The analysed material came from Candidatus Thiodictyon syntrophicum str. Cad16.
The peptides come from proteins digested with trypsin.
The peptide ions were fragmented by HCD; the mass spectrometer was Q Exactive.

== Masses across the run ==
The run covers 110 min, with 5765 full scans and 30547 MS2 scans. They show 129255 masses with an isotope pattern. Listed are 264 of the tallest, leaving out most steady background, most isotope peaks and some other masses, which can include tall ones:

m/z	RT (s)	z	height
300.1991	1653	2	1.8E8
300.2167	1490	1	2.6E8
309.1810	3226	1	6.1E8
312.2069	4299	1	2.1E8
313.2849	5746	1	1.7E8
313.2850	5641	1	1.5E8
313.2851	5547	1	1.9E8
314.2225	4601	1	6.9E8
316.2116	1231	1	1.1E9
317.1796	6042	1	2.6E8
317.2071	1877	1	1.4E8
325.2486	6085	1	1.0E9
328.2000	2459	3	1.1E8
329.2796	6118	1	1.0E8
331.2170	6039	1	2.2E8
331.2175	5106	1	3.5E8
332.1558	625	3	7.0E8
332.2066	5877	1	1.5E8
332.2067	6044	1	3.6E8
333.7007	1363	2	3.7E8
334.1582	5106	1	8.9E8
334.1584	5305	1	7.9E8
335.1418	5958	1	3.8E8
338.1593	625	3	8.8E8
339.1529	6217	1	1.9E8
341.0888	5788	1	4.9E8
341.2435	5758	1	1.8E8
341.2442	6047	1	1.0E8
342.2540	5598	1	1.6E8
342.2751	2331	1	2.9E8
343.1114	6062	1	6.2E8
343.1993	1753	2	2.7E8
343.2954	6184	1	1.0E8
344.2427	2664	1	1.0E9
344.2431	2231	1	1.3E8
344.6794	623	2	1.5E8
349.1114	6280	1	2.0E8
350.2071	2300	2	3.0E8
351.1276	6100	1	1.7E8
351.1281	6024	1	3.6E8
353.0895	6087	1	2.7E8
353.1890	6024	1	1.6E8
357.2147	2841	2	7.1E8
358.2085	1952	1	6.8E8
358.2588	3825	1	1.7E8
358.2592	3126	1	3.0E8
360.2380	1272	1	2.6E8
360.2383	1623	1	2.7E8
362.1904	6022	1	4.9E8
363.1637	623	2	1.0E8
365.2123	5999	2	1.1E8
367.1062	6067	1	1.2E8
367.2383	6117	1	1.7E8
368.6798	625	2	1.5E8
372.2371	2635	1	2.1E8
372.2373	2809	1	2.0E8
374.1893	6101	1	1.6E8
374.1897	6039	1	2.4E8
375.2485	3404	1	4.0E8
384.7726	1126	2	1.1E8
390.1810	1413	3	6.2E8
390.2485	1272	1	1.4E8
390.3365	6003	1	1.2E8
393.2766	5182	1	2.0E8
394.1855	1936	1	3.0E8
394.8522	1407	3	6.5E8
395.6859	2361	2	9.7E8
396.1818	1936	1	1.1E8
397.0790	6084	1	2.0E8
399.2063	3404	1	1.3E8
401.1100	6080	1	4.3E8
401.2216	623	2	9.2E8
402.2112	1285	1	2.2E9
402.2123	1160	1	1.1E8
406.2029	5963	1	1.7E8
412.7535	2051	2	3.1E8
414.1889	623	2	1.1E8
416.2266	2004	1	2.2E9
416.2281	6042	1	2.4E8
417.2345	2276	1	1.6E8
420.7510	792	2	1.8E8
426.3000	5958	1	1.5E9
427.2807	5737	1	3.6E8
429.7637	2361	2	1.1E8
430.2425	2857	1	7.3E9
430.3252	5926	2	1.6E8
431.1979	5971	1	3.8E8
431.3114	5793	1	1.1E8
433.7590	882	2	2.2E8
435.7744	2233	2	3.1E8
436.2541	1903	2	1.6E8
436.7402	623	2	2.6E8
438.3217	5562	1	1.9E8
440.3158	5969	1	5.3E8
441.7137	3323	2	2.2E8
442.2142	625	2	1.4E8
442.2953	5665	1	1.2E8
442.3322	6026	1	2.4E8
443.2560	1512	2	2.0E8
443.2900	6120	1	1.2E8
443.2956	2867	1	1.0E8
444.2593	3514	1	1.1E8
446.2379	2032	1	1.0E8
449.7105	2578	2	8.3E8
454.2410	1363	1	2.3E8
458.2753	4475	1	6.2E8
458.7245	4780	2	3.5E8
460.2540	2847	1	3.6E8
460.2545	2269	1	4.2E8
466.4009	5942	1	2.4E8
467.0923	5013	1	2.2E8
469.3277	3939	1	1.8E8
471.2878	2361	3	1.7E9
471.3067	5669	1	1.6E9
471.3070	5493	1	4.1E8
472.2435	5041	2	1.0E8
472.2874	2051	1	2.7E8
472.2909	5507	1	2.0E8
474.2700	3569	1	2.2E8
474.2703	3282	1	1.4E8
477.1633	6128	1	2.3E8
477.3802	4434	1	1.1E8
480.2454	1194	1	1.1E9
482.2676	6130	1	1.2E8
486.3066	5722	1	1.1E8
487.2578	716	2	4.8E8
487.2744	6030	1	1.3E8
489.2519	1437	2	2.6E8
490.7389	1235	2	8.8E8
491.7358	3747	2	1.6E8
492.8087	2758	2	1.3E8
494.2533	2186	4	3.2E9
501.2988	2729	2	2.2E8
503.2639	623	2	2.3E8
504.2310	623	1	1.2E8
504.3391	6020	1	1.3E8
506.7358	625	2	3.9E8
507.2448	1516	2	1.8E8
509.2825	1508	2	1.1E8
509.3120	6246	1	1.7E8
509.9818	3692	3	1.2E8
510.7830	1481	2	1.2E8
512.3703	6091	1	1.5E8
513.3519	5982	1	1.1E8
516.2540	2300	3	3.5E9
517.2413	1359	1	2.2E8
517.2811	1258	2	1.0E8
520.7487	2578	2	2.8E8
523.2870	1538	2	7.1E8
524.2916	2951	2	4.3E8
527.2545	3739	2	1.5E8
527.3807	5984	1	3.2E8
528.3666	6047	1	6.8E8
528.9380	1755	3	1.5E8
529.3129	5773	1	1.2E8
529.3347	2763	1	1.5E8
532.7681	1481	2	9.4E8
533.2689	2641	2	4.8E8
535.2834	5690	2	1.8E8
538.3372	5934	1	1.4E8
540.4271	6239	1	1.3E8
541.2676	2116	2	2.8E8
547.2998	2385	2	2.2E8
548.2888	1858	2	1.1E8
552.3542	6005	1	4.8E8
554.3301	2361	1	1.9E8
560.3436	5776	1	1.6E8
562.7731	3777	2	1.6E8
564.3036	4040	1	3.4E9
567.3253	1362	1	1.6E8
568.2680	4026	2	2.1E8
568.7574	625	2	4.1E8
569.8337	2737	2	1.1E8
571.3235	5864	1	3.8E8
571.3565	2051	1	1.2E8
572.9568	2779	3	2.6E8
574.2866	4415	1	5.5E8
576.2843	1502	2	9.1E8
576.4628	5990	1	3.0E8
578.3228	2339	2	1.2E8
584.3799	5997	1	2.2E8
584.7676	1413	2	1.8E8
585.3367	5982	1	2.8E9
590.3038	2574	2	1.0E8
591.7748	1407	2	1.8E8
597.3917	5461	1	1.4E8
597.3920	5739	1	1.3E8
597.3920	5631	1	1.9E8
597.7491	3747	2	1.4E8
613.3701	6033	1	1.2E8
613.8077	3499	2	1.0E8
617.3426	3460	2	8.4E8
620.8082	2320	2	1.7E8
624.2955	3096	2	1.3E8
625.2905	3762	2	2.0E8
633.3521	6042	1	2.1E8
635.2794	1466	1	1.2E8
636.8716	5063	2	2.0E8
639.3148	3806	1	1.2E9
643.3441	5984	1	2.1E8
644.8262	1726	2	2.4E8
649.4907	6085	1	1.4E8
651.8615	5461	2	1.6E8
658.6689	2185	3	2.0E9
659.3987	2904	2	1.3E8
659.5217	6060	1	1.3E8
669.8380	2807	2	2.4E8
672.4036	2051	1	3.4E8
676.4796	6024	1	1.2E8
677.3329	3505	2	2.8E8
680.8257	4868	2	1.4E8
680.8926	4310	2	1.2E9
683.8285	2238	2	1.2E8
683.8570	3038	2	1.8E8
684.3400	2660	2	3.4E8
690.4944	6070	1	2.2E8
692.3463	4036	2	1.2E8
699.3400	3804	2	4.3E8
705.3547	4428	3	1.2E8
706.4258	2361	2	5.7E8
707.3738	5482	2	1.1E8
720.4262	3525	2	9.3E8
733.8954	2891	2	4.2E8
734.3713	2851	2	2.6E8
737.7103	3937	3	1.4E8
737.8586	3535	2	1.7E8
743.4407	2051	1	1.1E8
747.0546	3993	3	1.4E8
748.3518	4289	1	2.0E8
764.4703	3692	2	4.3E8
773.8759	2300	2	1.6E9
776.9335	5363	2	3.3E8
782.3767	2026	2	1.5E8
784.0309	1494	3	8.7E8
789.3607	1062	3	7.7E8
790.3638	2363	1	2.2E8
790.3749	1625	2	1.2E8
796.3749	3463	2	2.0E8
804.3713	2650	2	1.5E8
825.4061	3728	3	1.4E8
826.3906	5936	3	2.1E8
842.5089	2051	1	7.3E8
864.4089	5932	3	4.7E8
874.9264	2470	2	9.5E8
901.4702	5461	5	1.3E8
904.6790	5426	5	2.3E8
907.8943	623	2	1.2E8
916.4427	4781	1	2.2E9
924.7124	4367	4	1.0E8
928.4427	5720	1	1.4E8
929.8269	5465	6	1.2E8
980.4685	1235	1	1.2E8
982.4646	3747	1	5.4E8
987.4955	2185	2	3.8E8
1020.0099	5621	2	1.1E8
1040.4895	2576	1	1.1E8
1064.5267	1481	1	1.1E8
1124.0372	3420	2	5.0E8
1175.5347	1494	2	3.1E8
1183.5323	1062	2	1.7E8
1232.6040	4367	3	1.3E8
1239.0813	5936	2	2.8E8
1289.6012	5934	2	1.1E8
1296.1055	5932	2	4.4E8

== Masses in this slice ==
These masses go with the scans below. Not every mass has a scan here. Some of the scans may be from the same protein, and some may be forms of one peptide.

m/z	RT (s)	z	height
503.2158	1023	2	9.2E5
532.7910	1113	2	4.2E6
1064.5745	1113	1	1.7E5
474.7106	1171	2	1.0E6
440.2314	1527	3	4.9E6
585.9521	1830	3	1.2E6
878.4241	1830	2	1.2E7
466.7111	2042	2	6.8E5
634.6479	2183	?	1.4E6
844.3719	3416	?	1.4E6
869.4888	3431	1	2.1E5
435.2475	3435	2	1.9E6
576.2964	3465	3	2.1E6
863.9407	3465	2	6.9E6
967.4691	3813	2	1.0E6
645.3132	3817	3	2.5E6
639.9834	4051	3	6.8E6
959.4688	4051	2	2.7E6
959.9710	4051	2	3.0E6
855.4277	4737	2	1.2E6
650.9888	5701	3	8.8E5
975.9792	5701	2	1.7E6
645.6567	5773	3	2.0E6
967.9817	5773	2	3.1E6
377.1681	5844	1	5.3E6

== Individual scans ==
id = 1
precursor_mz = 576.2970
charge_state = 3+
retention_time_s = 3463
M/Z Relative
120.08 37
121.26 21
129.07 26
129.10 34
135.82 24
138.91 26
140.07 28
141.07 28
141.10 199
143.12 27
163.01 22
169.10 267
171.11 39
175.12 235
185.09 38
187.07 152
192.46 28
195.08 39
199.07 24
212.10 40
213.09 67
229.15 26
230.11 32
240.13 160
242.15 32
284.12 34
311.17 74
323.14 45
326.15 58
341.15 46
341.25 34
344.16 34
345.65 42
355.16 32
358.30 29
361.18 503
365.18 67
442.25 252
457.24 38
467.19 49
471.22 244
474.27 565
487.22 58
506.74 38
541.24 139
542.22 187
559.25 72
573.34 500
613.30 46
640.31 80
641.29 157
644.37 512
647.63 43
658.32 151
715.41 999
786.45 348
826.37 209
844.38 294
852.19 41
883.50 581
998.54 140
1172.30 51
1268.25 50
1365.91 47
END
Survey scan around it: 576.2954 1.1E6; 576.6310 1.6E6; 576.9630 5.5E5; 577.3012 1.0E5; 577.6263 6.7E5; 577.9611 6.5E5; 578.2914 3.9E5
Fragment ions:
* 175.12 = y1
* 361.18 = y3
* 474.27 = y4
* 573.34 = y5
* 644.37 = y6
* 715.41 = y7
* 786.45 = y8
* 883.50 = y9
* 442.25 = y9²⁺
* 998.54 = y10
* 230.11 = b2
* 559.25 = b6
* 658.32 = b7
* 844.38 = b9
* 344.16 = y3-NH3
* 457.24 = y4-NH3
* 212.10 = b2-H2O
* 213.09 = b2-NH3
* 341.15 = b3-NH3
* 541.24 = b6-H2O
* 542.22 = b6-NH3
* 640.31 = b7-H2O
* 641.29 = b7-NH3
* 826.37 = b9-H2O
* 141.10 = int. PA-CO
* 143.12 = int. VA-CO
* 169.10 = int. PA
* 171.11 = int. VA
* 187.07 = int. AD
* 240.13 = int. PAA
* 242.15 = int. AAV
* 284.12 = int. ADP
* 311.17 = int. PAAA
* 355.16 = int. ADPA
Potential peptides: {"QTQSGGVADPAAAVLGER": 0.99}

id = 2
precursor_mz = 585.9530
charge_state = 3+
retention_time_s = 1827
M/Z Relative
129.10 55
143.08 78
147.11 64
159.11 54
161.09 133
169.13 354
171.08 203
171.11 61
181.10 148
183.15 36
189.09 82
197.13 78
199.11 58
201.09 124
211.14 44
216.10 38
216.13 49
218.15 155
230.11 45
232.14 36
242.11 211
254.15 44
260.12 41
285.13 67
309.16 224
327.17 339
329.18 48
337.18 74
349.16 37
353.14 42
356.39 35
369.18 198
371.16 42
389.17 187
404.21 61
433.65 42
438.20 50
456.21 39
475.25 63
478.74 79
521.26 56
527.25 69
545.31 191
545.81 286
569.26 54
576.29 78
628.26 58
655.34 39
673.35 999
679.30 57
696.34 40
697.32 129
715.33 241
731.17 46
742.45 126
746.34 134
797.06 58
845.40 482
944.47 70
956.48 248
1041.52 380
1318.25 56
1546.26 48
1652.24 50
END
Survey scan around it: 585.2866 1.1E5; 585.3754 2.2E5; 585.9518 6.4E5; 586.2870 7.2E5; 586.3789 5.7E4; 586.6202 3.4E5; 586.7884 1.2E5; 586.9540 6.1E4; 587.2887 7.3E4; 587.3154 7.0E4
Fragment ions:
* 147.11 = y1
* 218.15 = y2
* 404.21 = y4
* 475.25 = y5
* 576.29 = y6
* 673.35 = y7
* 337.18 = y7²⁺
* 845.40 = y9
* 944.47 = y10
* 1041.52 = y11
* 521.26 = y11²⁺
* 189.09 = b2
* 260.12 = b3
* 389.17 = b4
* 715.33 = b7
* 129.10 = y1-H2O
* 329.18 = y3-H2O
* 655.34 = y7-H2O
* 171.08 = b2-H2O
* 242.11 = b3-H2O
* 371.16 = b4-H2O
* 569.26 = b6-H2O
* 697.32 = b7-H2O
* 161.09 = a2
* 169.13 = int. PV-CO
* 171.11 = int. PT-CO
* 181.10 = int. PT-H2O
* 197.13 = int. PV
* 199.11 = int. PT
* 201.09 = int. AE
* 230.11 = int. TQ
* 254.15 = int. PVG
* 309.16 = int. PTQ-H2O
* 327.17 = int. PTQ
* 369.18 = int. PVGD
* 456.21 = int. EPTQ
* 527.25 = int. PTAGEA
Potential peptides: {"STAEPTQPVGDPTAGEAK": 0.99}

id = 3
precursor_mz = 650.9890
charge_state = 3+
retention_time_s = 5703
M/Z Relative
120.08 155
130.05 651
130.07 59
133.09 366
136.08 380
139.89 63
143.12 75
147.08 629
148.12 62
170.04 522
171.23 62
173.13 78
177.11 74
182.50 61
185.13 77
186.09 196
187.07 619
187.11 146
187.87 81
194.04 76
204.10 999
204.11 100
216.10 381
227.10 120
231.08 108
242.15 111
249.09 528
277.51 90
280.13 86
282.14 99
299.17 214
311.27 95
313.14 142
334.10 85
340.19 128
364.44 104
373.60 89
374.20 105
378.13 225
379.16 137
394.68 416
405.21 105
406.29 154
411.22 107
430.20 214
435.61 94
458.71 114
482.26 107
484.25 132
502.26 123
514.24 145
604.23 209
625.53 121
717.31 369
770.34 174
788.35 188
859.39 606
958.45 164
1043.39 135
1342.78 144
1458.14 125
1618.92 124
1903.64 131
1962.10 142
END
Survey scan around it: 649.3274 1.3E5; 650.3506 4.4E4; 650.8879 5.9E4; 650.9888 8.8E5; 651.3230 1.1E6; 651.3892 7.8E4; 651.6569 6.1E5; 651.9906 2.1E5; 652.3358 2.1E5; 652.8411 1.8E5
Fragment ions:
* 147.08 = y1
* 204.10 = y2
* 374.20 = y4
* 502.26 = y5
* 249.09 = b2
* 378.13 = b3
* 604.23 = b5
* 717.31 = b6
* 788.35 = b7
* 859.39 = b8
* 958.45 = b9
* 130.05 = y1-NH3
* 186.09 = y2-H2O
* 187.07 = y2-NH3
* 299.17 = y3-H2O
* 231.08 = b2-H2O
* 770.34 = b7-H2O
* 185.13 = int. IA
* 187.11 = int. VS
* 216.10 = int. SQ
* 227.10 = int. EP
* 242.15 = int. IQ
* 340.19 = int. PEI
* 379.16 = int. SQY
* 405.21 = int. QYI
* 411.22 = int. PEIA
* 482.26 = int. PEIAA
* 136.08 = imm(Y)
Potential peptides: {"M[Oxidation]TEPEIAAVSQYIQGLGQ": 0.99}

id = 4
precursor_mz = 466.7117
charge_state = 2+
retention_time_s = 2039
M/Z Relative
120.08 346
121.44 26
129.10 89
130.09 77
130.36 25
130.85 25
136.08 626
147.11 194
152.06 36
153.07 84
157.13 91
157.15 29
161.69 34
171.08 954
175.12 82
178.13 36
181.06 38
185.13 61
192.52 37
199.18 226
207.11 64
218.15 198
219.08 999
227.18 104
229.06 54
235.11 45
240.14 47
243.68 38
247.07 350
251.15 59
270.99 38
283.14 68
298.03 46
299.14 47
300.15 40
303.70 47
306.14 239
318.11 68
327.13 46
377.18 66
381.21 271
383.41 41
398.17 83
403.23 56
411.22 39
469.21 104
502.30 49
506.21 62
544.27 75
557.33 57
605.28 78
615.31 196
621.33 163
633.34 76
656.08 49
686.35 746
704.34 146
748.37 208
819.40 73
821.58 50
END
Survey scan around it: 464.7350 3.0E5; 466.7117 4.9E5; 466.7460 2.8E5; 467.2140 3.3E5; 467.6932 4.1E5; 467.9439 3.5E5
Fragment ions:
* 147.11 = y1
* 218.15 = y2
* 381.21 = y3
* 544.27 = y4
* 615.31 = y5
* 686.35 = y6
* 247.07 = b2
* 318.11 = b3
* 129.10 = y1-H2O
* 130.09 = y1-NH3
* 229.06 = b2-H2O
* 219.08 = a2
* 207.11 = int. AY-CO
* 235.11 = int. AY
* 299.14 = int. YY-CO
* 306.14 = int. AAY
* 327.13 = int. YY
* 398.17 = int. AYY
* 469.21 = int. AAYY
* 136.08 = imm(Y)
Potential peptides: {"DMAAYYAK": 0.99}

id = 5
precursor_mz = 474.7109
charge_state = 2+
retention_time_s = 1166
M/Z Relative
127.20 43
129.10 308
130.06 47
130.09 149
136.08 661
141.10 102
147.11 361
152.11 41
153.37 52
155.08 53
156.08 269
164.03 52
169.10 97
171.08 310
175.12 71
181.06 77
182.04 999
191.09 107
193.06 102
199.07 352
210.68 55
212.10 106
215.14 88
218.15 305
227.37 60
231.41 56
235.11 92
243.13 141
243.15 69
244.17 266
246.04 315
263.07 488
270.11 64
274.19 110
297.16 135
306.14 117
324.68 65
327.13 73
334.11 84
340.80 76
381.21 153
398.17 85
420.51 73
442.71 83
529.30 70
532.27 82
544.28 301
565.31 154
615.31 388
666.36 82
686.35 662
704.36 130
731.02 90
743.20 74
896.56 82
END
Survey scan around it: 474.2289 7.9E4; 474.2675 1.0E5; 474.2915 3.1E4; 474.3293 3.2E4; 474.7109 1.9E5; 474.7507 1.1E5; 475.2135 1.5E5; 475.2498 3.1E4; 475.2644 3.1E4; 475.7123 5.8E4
Compared with scan 4, the neutral mass is about 16.00 Da heavier. The peaks in common include that scan's y1, y2, y3, y4, y5 and y6. Shifted by that mass: that scan's b2 to 263.07, b3 to 334.11.
Fragment ions:
* 147.11 = y1
* 218.15 = y2
* 381.21 = y3
* 544.28 = y4
* 615.31 = y5
* 686.35 = y6
* 263.07 = b2
* 334.11 = b3
* 129.10 = y1-H2O
* 130.09 = y1-NH3
* 199.07 = b2-CH4SO
* 270.11 = b3-CH4SO
* 442.71 = p-CH4SO²⁺
* 306.14 = int. AAY
* 398.17 = int. AYY
* 136.08 = imm(Y)
Potential peptides: {"DM[Oxidation]AAYYAK": 0.99}

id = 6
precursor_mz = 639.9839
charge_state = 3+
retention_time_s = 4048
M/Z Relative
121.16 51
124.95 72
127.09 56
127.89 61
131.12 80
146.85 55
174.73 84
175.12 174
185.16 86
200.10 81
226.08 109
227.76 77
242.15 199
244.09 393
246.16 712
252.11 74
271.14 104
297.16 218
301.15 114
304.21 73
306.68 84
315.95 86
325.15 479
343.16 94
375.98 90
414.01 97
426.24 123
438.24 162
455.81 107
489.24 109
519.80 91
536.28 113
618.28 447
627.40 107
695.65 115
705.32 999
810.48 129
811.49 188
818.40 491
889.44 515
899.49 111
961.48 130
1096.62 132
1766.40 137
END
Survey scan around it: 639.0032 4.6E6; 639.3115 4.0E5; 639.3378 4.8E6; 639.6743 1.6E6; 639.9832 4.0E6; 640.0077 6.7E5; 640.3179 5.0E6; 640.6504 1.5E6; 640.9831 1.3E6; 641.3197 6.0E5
Fragment ions:
* 175.12 = y1
* 246.16 = y2
* 489.24 = y4
* 618.28 = y5
* 705.32 = y6
* 818.40 = y7
* 889.44 = y8
* 244.09 = b2
* 343.16 = b3
* 226.08 = b2-H2O
* 325.15 = b3-H2O
* 438.24 = b4-H2O
* 200.10 = int. AQ
* 271.14 = int. AQA
* 301.15 = int. TAQ
Potential peptides: {"ENVLMTAQAAALSEQDAR": 0.99}

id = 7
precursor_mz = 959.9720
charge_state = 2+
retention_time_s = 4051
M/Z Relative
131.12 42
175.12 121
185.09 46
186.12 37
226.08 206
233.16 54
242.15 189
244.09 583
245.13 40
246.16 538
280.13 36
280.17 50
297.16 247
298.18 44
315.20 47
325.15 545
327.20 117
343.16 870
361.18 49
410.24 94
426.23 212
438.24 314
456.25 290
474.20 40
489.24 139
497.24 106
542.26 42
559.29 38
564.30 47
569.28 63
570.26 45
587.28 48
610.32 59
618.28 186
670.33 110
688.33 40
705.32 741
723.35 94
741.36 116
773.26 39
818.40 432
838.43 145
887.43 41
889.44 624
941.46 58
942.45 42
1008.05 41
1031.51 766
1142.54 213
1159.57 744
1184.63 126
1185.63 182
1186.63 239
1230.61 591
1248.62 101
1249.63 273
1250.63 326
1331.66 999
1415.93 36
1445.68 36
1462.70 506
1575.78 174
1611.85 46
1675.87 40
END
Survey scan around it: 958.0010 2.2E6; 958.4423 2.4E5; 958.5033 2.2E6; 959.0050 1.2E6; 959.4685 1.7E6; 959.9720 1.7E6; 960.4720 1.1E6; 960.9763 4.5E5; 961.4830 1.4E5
Fragment ions:
* 175.12 = y1
* 246.16 = y2
* 361.18 = y3
* 489.24 = y4
* 618.28 = y5
* 705.32 = y6
* 818.40 = y7
* 889.44 = y8
* 1031.51 = y10
* 1159.57 = y11
* 1230.61 = y12
* 1331.66 = y13
* 1462.70 = y14
* 1575.78 = y15
* 244.09 = b2
* 343.16 = b3
* 456.25 = b4
* 587.28 = b5
* 688.33 = b6
* 887.43 = b8
* 1142.54 = y11-NH3
* 1445.68 = y14-NH3
* 226.08 = b2-H2O
* 325.15 = b3-H2O
* 438.24 = b4-H2O
* 569.28 = b5-H2O
* 570.26 = b5-NH3
* 670.33 = b6-H2O
* 741.36 = b7-H2O
* 559.29 = a5
* 245.13 = int. LM
* 327.20 = int. NVL
Potential peptides: {"ENVLMTAQAAALSEQDAR isolated at M+1": 0.99}

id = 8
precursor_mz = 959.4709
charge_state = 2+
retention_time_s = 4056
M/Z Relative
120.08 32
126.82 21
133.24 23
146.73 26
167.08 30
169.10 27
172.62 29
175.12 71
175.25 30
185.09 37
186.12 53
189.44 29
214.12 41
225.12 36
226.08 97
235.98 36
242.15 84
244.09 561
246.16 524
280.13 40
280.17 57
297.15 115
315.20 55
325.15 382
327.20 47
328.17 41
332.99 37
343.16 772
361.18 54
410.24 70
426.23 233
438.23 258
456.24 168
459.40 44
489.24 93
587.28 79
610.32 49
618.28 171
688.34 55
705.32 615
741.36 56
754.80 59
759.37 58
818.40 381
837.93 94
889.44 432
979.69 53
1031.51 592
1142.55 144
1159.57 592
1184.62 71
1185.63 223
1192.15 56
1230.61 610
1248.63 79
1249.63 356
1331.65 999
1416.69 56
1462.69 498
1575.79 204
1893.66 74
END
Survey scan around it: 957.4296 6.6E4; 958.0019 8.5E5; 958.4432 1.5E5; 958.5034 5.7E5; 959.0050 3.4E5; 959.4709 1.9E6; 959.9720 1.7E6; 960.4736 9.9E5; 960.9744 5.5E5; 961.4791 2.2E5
The same neutral mass as scan 6, in a different charge state and at about the same time. Recurring here: that scan's b3, y1, y2, y4, y5, y6, y7 and y8.
Fragment ions:
* 175.12 = y1
* 246.16 = y2
* 361.18 = y3
* 489.24 = y4
* 618.28 = y5
* 705.32 = y6
* 818.40 = y7
* 889.44 = y8
* 1031.51 = y10
* 1159.57 = y11
* 1230.61 = y12
* 1331.65 = y13
* 1462.69 = y14
* 1575.79 = y15
* 837.93 = y16²⁺
* 244.09 = b2
* 343.16 = b3
* 456.24 = b4
* 587.28 = b5
* 688.34 = b6
* 759.37 = b7
* 1142.55 = y11-NH3
* 226.08 = b2-H2O
* 325.15 = b3-H2O
* 438.23 = b4-H2O
* 741.36 = b7-H2O
* 186.12 = int. NV-CO
* 214.12 = int. NV
* 327.20 = int. NVL
Potential peptides: {"ENVLMTAQAAALSEQDAR": 0.99}

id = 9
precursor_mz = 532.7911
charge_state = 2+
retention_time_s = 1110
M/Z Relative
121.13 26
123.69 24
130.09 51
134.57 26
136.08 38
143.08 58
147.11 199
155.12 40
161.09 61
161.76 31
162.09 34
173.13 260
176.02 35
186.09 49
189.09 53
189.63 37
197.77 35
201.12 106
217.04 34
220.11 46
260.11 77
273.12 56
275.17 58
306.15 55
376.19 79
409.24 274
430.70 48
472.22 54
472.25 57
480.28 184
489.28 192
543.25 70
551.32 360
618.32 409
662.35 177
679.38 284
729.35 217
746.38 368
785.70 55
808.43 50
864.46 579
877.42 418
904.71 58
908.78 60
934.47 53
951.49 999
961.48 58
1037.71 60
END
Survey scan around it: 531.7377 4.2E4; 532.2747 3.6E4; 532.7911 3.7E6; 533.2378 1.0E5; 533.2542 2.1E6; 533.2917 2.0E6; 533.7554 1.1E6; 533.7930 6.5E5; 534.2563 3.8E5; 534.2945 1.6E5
Fragment ions:
* 147.11 = y1
* 409.24 = y3
* 480.28 = y4
* 551.32 = y5
* 679.38 = y6
* 864.46 = y8
* 951.49 = y9
* 201.12 = b2
* 130.09 = y1-NH3
* 662.35 = y6-NH3
* 934.47 = y9-NH3
* 173.13 = a2
* 143.08 = int. AA
* 186.09 = int. GQ
* 273.12 = int. SGQ
* 306.15 = int. AAY
* 136.08 = imm(Y)
Potential peptides: {"ISGQQAAYVK": 0.99}
Further peaks fit a co-eluting peptide: STMQELNSR (2+, m/z 533.25): b2 189.09, y3 376.19, y4 489.28, y5 618.32, y6 746.38, y7 877.42

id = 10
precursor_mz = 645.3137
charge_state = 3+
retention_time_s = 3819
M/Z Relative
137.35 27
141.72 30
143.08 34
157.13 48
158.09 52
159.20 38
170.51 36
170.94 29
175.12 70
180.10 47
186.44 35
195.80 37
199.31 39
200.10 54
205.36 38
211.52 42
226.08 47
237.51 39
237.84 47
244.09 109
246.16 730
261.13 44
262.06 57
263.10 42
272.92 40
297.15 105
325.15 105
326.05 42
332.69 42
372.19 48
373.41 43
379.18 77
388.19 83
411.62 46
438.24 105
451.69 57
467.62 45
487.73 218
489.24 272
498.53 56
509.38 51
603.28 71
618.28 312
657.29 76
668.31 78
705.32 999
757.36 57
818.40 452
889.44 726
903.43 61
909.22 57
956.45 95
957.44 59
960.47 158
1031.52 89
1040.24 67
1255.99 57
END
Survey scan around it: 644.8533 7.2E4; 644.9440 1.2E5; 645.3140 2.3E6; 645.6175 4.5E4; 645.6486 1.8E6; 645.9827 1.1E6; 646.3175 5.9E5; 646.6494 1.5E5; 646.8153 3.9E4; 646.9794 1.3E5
Compared with scan 6, the neutral mass is about 15.99 Da heavier. Recurring here: scan 6's b2, y1, y2, y4, y5, y6, y7 and y8.
Fragment ions:
* 175.12 = y1
* 246.16 = y2
* 489.24 = y4
* 618.28 = y5
* 705.32 = y6
* 818.40 = y7
* 889.44 = y8
* 960.47 = y9
* 1031.52 = y10
* 244.09 = b2
* 603.28 = b5
* 903.43 = b8
* 158.09 = y1-NH3
* 226.08 = b2-H2O
* 325.15 = b3-H2O
* 438.24 = b4-H2O
* 757.36 = b7-H2O
* 956.45 = b9-H2O
* 957.44 = b9-NH3
* 143.08 = int. AA
* 200.10 = int. AQ
* 261.13 = int. LM[Oxidation]
* 372.19 = int. TAQA
Potential peptides: {"ENVLM[Oxidation]TAQAAALSEQDAR": 0.99}

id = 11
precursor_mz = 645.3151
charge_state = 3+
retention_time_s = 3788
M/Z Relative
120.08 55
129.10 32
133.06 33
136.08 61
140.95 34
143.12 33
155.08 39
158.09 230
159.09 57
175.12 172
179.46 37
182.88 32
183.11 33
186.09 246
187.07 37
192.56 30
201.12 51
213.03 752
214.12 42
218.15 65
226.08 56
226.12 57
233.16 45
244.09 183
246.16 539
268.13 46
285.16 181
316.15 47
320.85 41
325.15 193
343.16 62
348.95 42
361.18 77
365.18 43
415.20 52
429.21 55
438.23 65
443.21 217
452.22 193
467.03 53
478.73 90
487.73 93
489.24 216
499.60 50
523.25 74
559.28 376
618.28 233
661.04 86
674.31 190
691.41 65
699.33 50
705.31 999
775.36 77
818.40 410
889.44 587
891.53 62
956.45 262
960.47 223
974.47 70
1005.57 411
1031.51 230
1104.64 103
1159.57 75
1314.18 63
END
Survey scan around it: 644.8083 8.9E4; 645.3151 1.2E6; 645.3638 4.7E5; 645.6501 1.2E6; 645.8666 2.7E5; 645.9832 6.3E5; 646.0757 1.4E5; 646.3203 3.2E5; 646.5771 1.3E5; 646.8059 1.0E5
Same precursor as scan 10. Recurring here: that scan's y2, y4, y5, y6, y7, y8, y9 and y10.
Fragment ions:
* 175.12 = y1
* 246.16 = y2
* 361.18 = y3
* 489.24 = y4
* 618.28 = y5
* 705.31 = y6
* 818.40 = y7
* 889.44 = y8
* 960.47 = y9
* 1031.51 = y10
* 1159.57 = y11
* 244.09 = b2
* 343.16 = b3
* 775.36 = b7
* 974.47 = b9
* 158.09 = y1-NH3
* 226.08 = b2-H2O
* 325.15 = b3-H2O
* 438.23 = b4-H2O
* 956.45 = b9-H2O
* 183.11 = int. LS-H2O
* 187.07 = int. DA
* 201.12 = int. LS
* 214.12 = int. NV
Potential peptides: {"ENVLM[Oxidation]TAQAAALSEQDAR": 0.99}
Further peaks fit a co-eluting peptide: NAVNSLNFVIAK (2+, m/z 645.36): b2 186.09, y2 218.15, b3 285.16, y6 691.41, y8 891.53, y9 1005.57, y10 1104.64

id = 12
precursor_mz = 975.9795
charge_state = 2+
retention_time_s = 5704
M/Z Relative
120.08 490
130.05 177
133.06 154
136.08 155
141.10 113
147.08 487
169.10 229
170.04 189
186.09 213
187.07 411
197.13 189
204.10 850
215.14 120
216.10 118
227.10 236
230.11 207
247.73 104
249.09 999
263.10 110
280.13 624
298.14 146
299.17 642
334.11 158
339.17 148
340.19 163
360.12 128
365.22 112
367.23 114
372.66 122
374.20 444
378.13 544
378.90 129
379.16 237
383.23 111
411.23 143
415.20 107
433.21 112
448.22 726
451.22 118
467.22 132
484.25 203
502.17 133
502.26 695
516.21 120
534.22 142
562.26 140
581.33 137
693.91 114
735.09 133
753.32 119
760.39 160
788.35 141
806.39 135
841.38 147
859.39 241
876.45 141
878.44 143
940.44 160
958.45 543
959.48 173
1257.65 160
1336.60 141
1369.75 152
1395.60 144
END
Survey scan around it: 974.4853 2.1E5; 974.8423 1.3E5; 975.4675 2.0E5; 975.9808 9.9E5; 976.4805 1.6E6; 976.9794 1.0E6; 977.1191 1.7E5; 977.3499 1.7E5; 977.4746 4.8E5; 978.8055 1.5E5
The same neutral mass as scan 3, in a different charge state and at about the same time. The peaks in common include scan 3's b3, b7, b8, b9, y1, y2, y4 and y5.
Fragment ions:
* 147.08 = y1
* 204.10 = y2
* 374.20 = y4
* 502.26 = y5
* 249.09 = b2
* 378.13 = b3
* 788.35 = b7
* 859.39 = b8
* 958.45 = b9
* 1336.60 = b12
* 130.05 = y1-NH3
* 186.09 = y2-H2O
* 187.07 = y2-NH3
* 299.17 = y3-H2O
* 360.12 = b3-H2O
* 841.38 = b8-H2O
* 940.44 = b9-H2O
* 216.10 = int. SQ
* 227.10 = int. EP
* 340.19 = int. PEI
* 379.16 = int. SQY
* 411.23 = int. PEIA
* 581.33 = int. PEIAAV
* 136.08 = imm(Y)
Potential peptides: {"M[Oxidation]TEPEIAAVSQYIQGLGQ": 0.99}

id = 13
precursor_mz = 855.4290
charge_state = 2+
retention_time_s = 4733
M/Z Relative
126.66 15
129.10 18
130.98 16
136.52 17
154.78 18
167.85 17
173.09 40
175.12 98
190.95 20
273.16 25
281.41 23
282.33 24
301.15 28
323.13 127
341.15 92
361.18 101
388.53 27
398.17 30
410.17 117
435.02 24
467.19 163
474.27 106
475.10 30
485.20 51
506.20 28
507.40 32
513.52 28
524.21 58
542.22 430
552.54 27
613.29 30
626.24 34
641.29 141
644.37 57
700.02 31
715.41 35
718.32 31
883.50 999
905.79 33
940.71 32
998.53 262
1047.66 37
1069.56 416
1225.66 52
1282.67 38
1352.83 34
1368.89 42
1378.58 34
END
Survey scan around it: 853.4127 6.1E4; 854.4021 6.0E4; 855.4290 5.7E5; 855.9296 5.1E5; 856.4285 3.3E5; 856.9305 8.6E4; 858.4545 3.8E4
Compared with scan 1, this peptide measures about 17.03 Da lighter. Shared peaks include scan 1's y1, y3, y4, y6, y7, y9 and y10. Shifted by that mass: scan 1's b6 to 542.22, b7 to 641.29.
Fragment ions:
* 175.12 = y1
* 361.18 = y3
* 474.27 = y4
* 644.37 = y6
* 715.41 = y7
* 883.50 = y9
* 998.53 = y10
* 1069.56 = y11
* 1225.66 = y13
* 1282.67 = y14
* 341.15 = b3
* 485.20 = b5
* 542.22 = b6
* 641.29 = b7
* 323.13 = b3-H2O
* 410.17 = b4-H2O
* 467.19 = b5-H2O
* 524.21 = b6-H2O
* 613.29 = a7
* 301.15 = int. SGGV
Potential peptides: {"[Gln->pyro-Glu]-QTQSGGVADPAAAVLGER": 0.99}

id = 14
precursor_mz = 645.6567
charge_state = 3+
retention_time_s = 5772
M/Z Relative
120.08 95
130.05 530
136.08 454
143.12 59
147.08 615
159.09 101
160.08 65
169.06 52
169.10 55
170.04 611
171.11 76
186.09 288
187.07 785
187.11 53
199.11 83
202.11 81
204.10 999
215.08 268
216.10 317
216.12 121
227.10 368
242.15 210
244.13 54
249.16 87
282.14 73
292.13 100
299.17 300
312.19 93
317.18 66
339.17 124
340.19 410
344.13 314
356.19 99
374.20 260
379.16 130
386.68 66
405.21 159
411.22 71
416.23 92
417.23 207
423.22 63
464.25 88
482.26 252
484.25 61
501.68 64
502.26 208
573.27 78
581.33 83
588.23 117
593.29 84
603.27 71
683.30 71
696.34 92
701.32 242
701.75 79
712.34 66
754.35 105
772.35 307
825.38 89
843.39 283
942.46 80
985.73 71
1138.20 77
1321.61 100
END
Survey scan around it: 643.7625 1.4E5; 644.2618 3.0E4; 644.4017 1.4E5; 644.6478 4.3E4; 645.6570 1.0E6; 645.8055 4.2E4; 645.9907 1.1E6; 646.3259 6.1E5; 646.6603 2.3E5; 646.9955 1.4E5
Against scan 12, this peptide measures about 16.00 Da lighter. The peaks in common include scan 12's y1, y2, y4 and y5. Shifted by that mass: that scan's b7 to 772.35, b8 to 843.39, b9 to 942.46.
Fragment ions:
* 147.08 = y1
* 204.10 = y2
* 317.18 = y3
* 374.20 = y4
* 502.26 = y5
* 588.23 = b5
* 701.32 = b6
* 772.35 = b7
* 843.39 = b8
* 942.46 = b9
* 130.05 = y1-NH3
* 186.09 = y2-H2O
* 187.07 = y2-NH3
* 299.17 = y3-H2O
* 356.19 = y4-H2O
* 215.08 = b2-H2O
* 344.13 = b3-H2O
* 683.30 = b6-H2O
* 754.35 = b7-H2O
* 825.38 = b8-H2O
* 143.12 = int. AV-CO
* 169.10 = int. VS-H2O
* 171.11 = int. AV
* 187.11 = int. VS
* 199.11 = int. EP-CO
* 216.10 = int. SQ
* 227.10 = int. EP
* 242.15 = int. IQ
* 292.13 = int. QY
* 340.19 = int. PEI
* 379.16 = int. SQY
* 405.21 = int. QYI
* 411.22 = int. PEIA
* 482.26 = int. PEIAA
* 581.33 = int. PEIAAV
* 136.08 = imm(Y)
Potential peptides: {"MTEPEIAAVSQYIQGLGQ": 0.99}

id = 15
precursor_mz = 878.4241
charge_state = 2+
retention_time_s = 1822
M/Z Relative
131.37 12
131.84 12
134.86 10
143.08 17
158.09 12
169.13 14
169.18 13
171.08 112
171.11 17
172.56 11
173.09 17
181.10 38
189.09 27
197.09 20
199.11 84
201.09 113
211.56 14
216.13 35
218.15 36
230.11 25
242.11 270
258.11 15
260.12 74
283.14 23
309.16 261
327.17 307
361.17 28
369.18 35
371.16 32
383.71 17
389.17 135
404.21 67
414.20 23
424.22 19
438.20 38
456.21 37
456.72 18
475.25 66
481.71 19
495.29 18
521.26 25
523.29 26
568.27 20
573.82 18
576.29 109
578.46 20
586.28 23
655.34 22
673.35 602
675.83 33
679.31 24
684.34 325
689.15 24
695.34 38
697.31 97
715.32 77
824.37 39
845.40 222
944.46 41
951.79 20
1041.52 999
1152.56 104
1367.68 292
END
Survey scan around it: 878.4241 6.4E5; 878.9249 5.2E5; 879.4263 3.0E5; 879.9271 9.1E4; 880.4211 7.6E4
The same neutral mass as scan 2, in a different charge state and at about the same time. Shared peaks include that scan's y2, y4, y5, y7, y9, y10, y11 and y11²⁺.
Fragment ions:
* 218.15 = y2
* 404.21 = y4
* 475.25 = y5
* 673.35 = y7
* 845.40 = y9
* 944.46 = y10
* 1041.52 = y11
* 521.26 = y11²⁺
* 1367.68 = y14
* 684.34 = y14²⁺
* 189.09 = b2
* 260.12 = b3
* 389.17 = b4
* 715.32 = b7
* 655.34 = y7-H2O
* 414.20 = y9-H2O²⁺
* 1152.56 = y12-NH3
* 675.83 = y14-NH3²⁺
* 171.08 = b2-H2O
* 242.11 = b3-H2O
* 371.16 = b4-H2O
* 697.31 = b7-H2O
* 361.17 = a4
* 171.11 = int. PT-CO
* 173.09 = int. TA
* 181.10 = int. PT-H2O
* 199.11 = int. PT
* 201.09 = int. AE
* 230.11 = int. TQ
* 258.11 = int. AGE
* 309.16 = int. PTQ-H2O
* 327.17 = int. PTQ
* 369.18 = int. PVGD
* 424.22 = int. PTQP
* 456.21 = int. EPTQ
* 523.29 = int. PTQPV
Potential peptides: {"STAEPTQPVGDPTAGEAK": 0.99}

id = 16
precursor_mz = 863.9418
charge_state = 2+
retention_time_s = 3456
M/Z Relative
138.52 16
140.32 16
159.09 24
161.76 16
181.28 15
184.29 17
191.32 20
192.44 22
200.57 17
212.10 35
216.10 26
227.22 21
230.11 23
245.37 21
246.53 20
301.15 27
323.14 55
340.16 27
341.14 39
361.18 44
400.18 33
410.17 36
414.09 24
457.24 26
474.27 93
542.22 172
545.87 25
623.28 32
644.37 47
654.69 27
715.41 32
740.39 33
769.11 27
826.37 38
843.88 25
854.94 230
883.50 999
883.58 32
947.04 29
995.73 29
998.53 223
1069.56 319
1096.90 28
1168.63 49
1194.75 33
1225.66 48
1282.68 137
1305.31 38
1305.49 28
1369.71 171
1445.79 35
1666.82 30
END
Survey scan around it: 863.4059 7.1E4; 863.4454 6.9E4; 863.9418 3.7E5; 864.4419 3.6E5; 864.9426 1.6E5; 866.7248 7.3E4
The same neutral mass as scan 1, at another charge and at about the same time. Recurring here: that scan's b2, y3, y4, y6, y7, y9 and y10.
Fragment ions:
* 361.18 = y3
* 474.27 = y4
* 644.37 = y6
* 715.41 = y7
* 883.50 = y9
* 998.53 = y10
* 1069.56 = y11
* 1168.63 = y12
* 1225.66 = y13
* 1282.68 = y14
* 1369.71 = y15
* 230.11 = b2
* 457.24 = y4-NH3
* 740.39 = y16-H2O²⁺
* 212.10 = b2-H2O
* 340.16 = b3-H2O
* 341.14 = b3-NH3
* 542.22 = b6-NH3
* 826.37 = b9-H2O
* 854.94 = p-H2O²⁺
* 216.10 = int. QS
* 301.15 = int. SGGV
Potential peptides: {"QTQSGGVADPAAAVLGER": 0.99}

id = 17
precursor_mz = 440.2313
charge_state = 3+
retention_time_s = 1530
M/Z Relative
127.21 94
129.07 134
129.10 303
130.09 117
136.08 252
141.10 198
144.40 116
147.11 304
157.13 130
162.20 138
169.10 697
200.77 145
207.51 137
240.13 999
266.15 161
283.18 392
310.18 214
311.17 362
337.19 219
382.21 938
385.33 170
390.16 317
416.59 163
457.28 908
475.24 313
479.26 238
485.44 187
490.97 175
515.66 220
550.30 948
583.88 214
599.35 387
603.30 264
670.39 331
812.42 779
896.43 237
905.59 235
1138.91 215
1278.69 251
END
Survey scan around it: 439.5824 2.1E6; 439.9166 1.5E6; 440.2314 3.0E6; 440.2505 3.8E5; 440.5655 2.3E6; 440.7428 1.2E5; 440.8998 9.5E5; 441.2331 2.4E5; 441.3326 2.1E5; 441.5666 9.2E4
Fragment ions:
* 147.11 = y1
* 310.18 = y2
* 812.42 = y6
* 475.24 = y7²⁺
* 603.30 = y10²⁺
* 896.43 = b8
* 129.10 = y1-H2O
* 130.09 = y1-NH3
* 157.13 = a2
* 390.16 = int. PEY
* 136.08 = imm(Y)
Potential peptides: {"LAGQHPEYIYK": 0.98}

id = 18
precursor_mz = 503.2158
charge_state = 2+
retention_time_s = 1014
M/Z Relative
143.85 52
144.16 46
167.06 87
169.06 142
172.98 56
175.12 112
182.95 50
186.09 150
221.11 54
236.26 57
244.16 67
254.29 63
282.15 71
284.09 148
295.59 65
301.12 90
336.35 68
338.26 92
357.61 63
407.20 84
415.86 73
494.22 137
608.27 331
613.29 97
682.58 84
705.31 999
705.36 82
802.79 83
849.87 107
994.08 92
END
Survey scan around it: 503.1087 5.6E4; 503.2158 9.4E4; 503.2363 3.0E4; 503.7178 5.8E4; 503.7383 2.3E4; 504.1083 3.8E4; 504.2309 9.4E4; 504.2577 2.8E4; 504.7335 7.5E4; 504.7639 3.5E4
Fragment ions:
* 175.12 = y1
* 494.22 = y4
* 608.27 = y5
* 705.31 = y6
* 186.09 = b2
* 301.12 = b3
* 169.06 = b2-NH3
* 284.09 = b3-NH3
Potential peptides: {"ANDPNGMMR": 0.99}

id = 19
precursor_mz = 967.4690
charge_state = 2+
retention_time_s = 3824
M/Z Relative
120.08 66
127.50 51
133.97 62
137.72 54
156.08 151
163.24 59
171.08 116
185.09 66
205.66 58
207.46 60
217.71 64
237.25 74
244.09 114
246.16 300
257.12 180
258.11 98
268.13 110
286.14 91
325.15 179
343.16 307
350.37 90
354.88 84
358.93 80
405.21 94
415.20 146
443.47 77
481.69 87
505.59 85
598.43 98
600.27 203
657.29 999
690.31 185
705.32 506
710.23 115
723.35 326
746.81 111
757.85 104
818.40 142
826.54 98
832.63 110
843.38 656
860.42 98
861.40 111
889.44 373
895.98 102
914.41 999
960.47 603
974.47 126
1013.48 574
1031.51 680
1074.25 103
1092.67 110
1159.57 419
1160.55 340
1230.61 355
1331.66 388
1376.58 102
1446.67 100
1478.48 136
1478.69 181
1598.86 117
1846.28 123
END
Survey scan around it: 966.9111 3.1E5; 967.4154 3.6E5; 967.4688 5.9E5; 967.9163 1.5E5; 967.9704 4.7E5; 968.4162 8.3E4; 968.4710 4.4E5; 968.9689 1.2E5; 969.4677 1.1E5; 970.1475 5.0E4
Same neutral mass as scan 11, at another charge. Shared peaks include scan 11's b9, y2, y6, y7, y8, y9, y10 and y11.
Fragment ions:
* 246.16 = y2
* 705.32 = y6
* 818.40 = y7
* 889.44 = y8
* 960.47 = y9
* 1031.51 = y10
* 1159.57 = y11
* 1230.61 = y12
* 1331.66 = y13
* 1478.69 = y14
* 244.09 = b2
* 343.16 = b3
* 974.47 = b9
* 600.27 = y5-H2O
* 325.15 = b3-H2O
Potential peptides: {"ENVLM[Oxidation]TAQAAALSEQDAR": 0.99}

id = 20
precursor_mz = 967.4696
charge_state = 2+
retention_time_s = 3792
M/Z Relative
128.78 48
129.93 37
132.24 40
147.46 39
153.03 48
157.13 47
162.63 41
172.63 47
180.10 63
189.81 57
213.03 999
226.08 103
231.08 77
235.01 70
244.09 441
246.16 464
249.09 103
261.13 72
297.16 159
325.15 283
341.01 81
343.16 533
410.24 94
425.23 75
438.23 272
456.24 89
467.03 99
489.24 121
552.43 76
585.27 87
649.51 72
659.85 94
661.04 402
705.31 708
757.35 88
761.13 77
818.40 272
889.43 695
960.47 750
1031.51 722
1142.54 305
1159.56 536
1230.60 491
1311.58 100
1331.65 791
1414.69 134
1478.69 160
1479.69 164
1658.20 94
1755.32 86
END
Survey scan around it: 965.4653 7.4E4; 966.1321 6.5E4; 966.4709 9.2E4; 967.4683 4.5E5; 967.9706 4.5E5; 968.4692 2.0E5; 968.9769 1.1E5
Same neutral mass as scan 11, at another charge and at about the same time. Recurring here: that scan's y2, y4, y6, y7, y8, y9, y10 and y11.
Fragment ions:
* 246.16 = y2
* 489.24 = y4
* 705.31 = y6
* 818.40 = y7
* 889.43 = y8
* 960.47 = y9
* 1031.51 = y10
* 1159.56 = y11
* 1230.60 = y12
* 1331.65 = y13
* 1478.69 = y14
* 244.09 = b2
* 343.16 = b3
* 456.24 = b4
* 1142.54 = y11-NH3
* 1414.69 = y14-CH4SO
* 226.08 = b2-H2O
* 325.15 = b3-H2O
* 438.23 = b4-H2O
* 585.27 = b5-H2O
* 757.35 = b7-H2O
* 231.08 = int. M[Oxidation]T-H2O
* 249.09 = int. M[Oxidation]T
* 261.13 = int. LM[Oxidation]
* 1479.69 = y14 M+1
Potential peptides: {"ENVLM[Oxidation]TAQAAALSEQDAR": 0.99}

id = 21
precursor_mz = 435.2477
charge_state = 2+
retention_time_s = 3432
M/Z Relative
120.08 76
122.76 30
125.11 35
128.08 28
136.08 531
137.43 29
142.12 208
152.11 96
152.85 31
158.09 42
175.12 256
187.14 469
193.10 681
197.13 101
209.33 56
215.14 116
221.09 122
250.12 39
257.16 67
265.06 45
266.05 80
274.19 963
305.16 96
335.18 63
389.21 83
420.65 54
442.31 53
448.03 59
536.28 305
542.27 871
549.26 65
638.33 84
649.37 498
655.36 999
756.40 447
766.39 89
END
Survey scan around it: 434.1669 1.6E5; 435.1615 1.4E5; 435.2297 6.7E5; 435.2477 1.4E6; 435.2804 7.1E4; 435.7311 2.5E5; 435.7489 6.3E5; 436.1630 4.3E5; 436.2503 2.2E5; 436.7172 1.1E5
Fragment ions:
* 175.12 = y1
* 542.27 = y4
* 655.36 = y5
* 756.40 = y6
* 215.14 = b2
* 158.09 = y1-NH3
* 305.16 = y2-NH3
* 638.33 = y5-NH3
* 197.13 = b2-H2O
* 187.14 = a2
* 193.10 = int. GY-CO
* 221.09 = int. GY
* 120.08 = imm(F)
* 136.08 = imm(Y)
Potential peptides: {"LTLGYFR": 0.98}

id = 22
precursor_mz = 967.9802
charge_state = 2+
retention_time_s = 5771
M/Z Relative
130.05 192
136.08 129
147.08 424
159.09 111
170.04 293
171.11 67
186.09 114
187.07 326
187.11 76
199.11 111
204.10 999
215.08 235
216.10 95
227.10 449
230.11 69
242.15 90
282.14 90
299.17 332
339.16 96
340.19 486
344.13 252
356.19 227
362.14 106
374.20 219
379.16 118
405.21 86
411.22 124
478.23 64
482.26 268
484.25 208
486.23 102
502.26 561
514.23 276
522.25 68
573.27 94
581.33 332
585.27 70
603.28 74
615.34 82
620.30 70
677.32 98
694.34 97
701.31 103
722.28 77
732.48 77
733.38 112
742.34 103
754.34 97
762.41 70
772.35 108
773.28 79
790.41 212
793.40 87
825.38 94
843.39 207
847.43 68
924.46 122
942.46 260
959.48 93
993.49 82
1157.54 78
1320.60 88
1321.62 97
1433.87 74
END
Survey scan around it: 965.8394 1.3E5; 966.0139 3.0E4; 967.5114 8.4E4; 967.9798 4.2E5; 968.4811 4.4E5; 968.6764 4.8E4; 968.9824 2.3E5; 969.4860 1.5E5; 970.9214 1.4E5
Same neutral mass as scan 14, at another charge and at about the same time. Shared peaks include that scan's b6, b7, b8, b9, y1, y2, y4 and y5.
Fragment ions:
* 147.08 = y1
* 204.10 = y2
* 374.20 = y4
* 502.26 = y5
* 615.34 = y6
* 993.49 = y9
* 362.14 = b3
* 701.31 = b6
* 772.35 = b7
* 843.39 = b8
* 942.46 = b9
* 1157.54 = b11
* 1320.60 = b12
* 130.05 = y1-NH3
* 186.09 = y2-H2O
* 187.07 = y2-NH3
* 299.17 = y3-H2O
* 356.19 = y4-H2O
* 215.08 = b2-H2O
* 344.13 = b3-H2O
* 754.34 = b7-H2O
* 825.38 = b8-H2O
* 924.46 = b9-H2O
* 171.11 = int. AV
* 187.11 = int. VS
* 199.11 = int. EP-CO
* 216.10 = int. SQ
* 227.10 = int. EP
* 242.15 = int. IQ
* 340.19 = int. PEI
* 379.16 = int. SQY
* 405.21 = int. QYI
* 411.22 = int. PEIA
* 478.23 = int. VSQY
* 482.26 = int. PEIAA
* 581.33 = int. PEIAAV
* 136.08 = imm(Y)
Potential peptides: {"MTEPEIAAVSQYIQGLGQ": 0.99}

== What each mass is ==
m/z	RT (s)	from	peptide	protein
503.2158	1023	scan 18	ANDPNGMMR	Cytochrome c4 (A0A2K8UAQ7)
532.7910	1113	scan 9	ISGQQAAYVK	Cytochrome c4 (A0A2K8UAQ7)
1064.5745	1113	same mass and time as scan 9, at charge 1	ISGQQAAYVK	Cytochrome c4 (A0A2K8UAQ7)
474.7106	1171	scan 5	DM[Oxidation]AAYYAK	Cytochrome c4 (A0A2K8UAQ7)
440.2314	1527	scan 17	LAGQHPEYIYK	Cytochrome c4 (A0A2K8UAQ7)
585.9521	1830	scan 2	STAEPTQPVGDPTAGEAK	Cytochrome c4 (A0A2K8UAQ7)
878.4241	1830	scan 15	STAEPTQPVGDPTAGEAK	Cytochrome c4 (A0A2K8UAQ7)
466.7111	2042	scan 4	DMAAYYAK	Cytochrome c4 (A0A2K8UAQ7)
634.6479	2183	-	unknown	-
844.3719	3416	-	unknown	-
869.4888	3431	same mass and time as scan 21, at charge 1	LTLGYFR	Cytochrome c4 (A0A2K8UAQ7)
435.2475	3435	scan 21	LTLGYFR	Cytochrome c4 (A0A2K8UAQ7)
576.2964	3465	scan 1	QTQSGGVADPAAAVLGER	Cytochrome c4 (A0A2K8UAQ7)
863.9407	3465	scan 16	QTQSGGVADPAAAVLGER	Cytochrome c4 (A0A2K8UAQ7)
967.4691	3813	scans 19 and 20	ENVLM[Oxidation]TAQAAALSEQDAR	Cytochrome c4 (A0A2K8UAQ7)
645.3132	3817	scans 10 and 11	ENVLM[Oxidation]TAQAAALSEQDAR	Cytochrome c4 (A0A2K8UAQ7)
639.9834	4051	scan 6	ENVLMTAQAAALSEQDAR	Cytochrome c4 (A0A2K8UAQ7)
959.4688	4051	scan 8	ENVLMTAQAAALSEQDAR	Cytochrome c4 (A0A2K8UAQ7)
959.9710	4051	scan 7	ENVLMTAQAAALSEQDAR isolated at M+1	Cytochrome c4 (A0A2K8UAQ7)
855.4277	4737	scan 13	[Gln->pyro-Glu]-QTQSGGVADPAAAVLGER	Cytochrome c4 (A0A2K8UAQ7)
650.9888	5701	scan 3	M[Oxidation]TEPEIAAVSQYIQGLGQ	Cytochrome c4 (A0A2K8UAQ7)
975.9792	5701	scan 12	M[Oxidation]TEPEIAAVSQYIQGLGQ	Cytochrome c4 (A0A2K8UAQ7)
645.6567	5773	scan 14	MTEPEIAAVSQYIQGLGQ	Cytochrome c4 (A0A2K8UAQ7)
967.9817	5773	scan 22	MTEPEIAAVSQYIQGLGQ	Cytochrome c4 (A0A2K8UAQ7)
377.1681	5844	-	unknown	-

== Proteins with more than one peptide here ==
- Scans 1, 2, 3, 4, 5, 6, 7, 8, 9, 10, 11, 12, 13, 14, 15, 16, 17, 18, 19, 20, 21 and 22: 9 peptides of Cytochrome c4 (THSYN_17090, A0A2K8UAQ7, Candidatus Thiodictyon). These scans cover residues 25-42, 65-75, 86-129, 162-178, 183-191 and 197-214 of its 214 residues.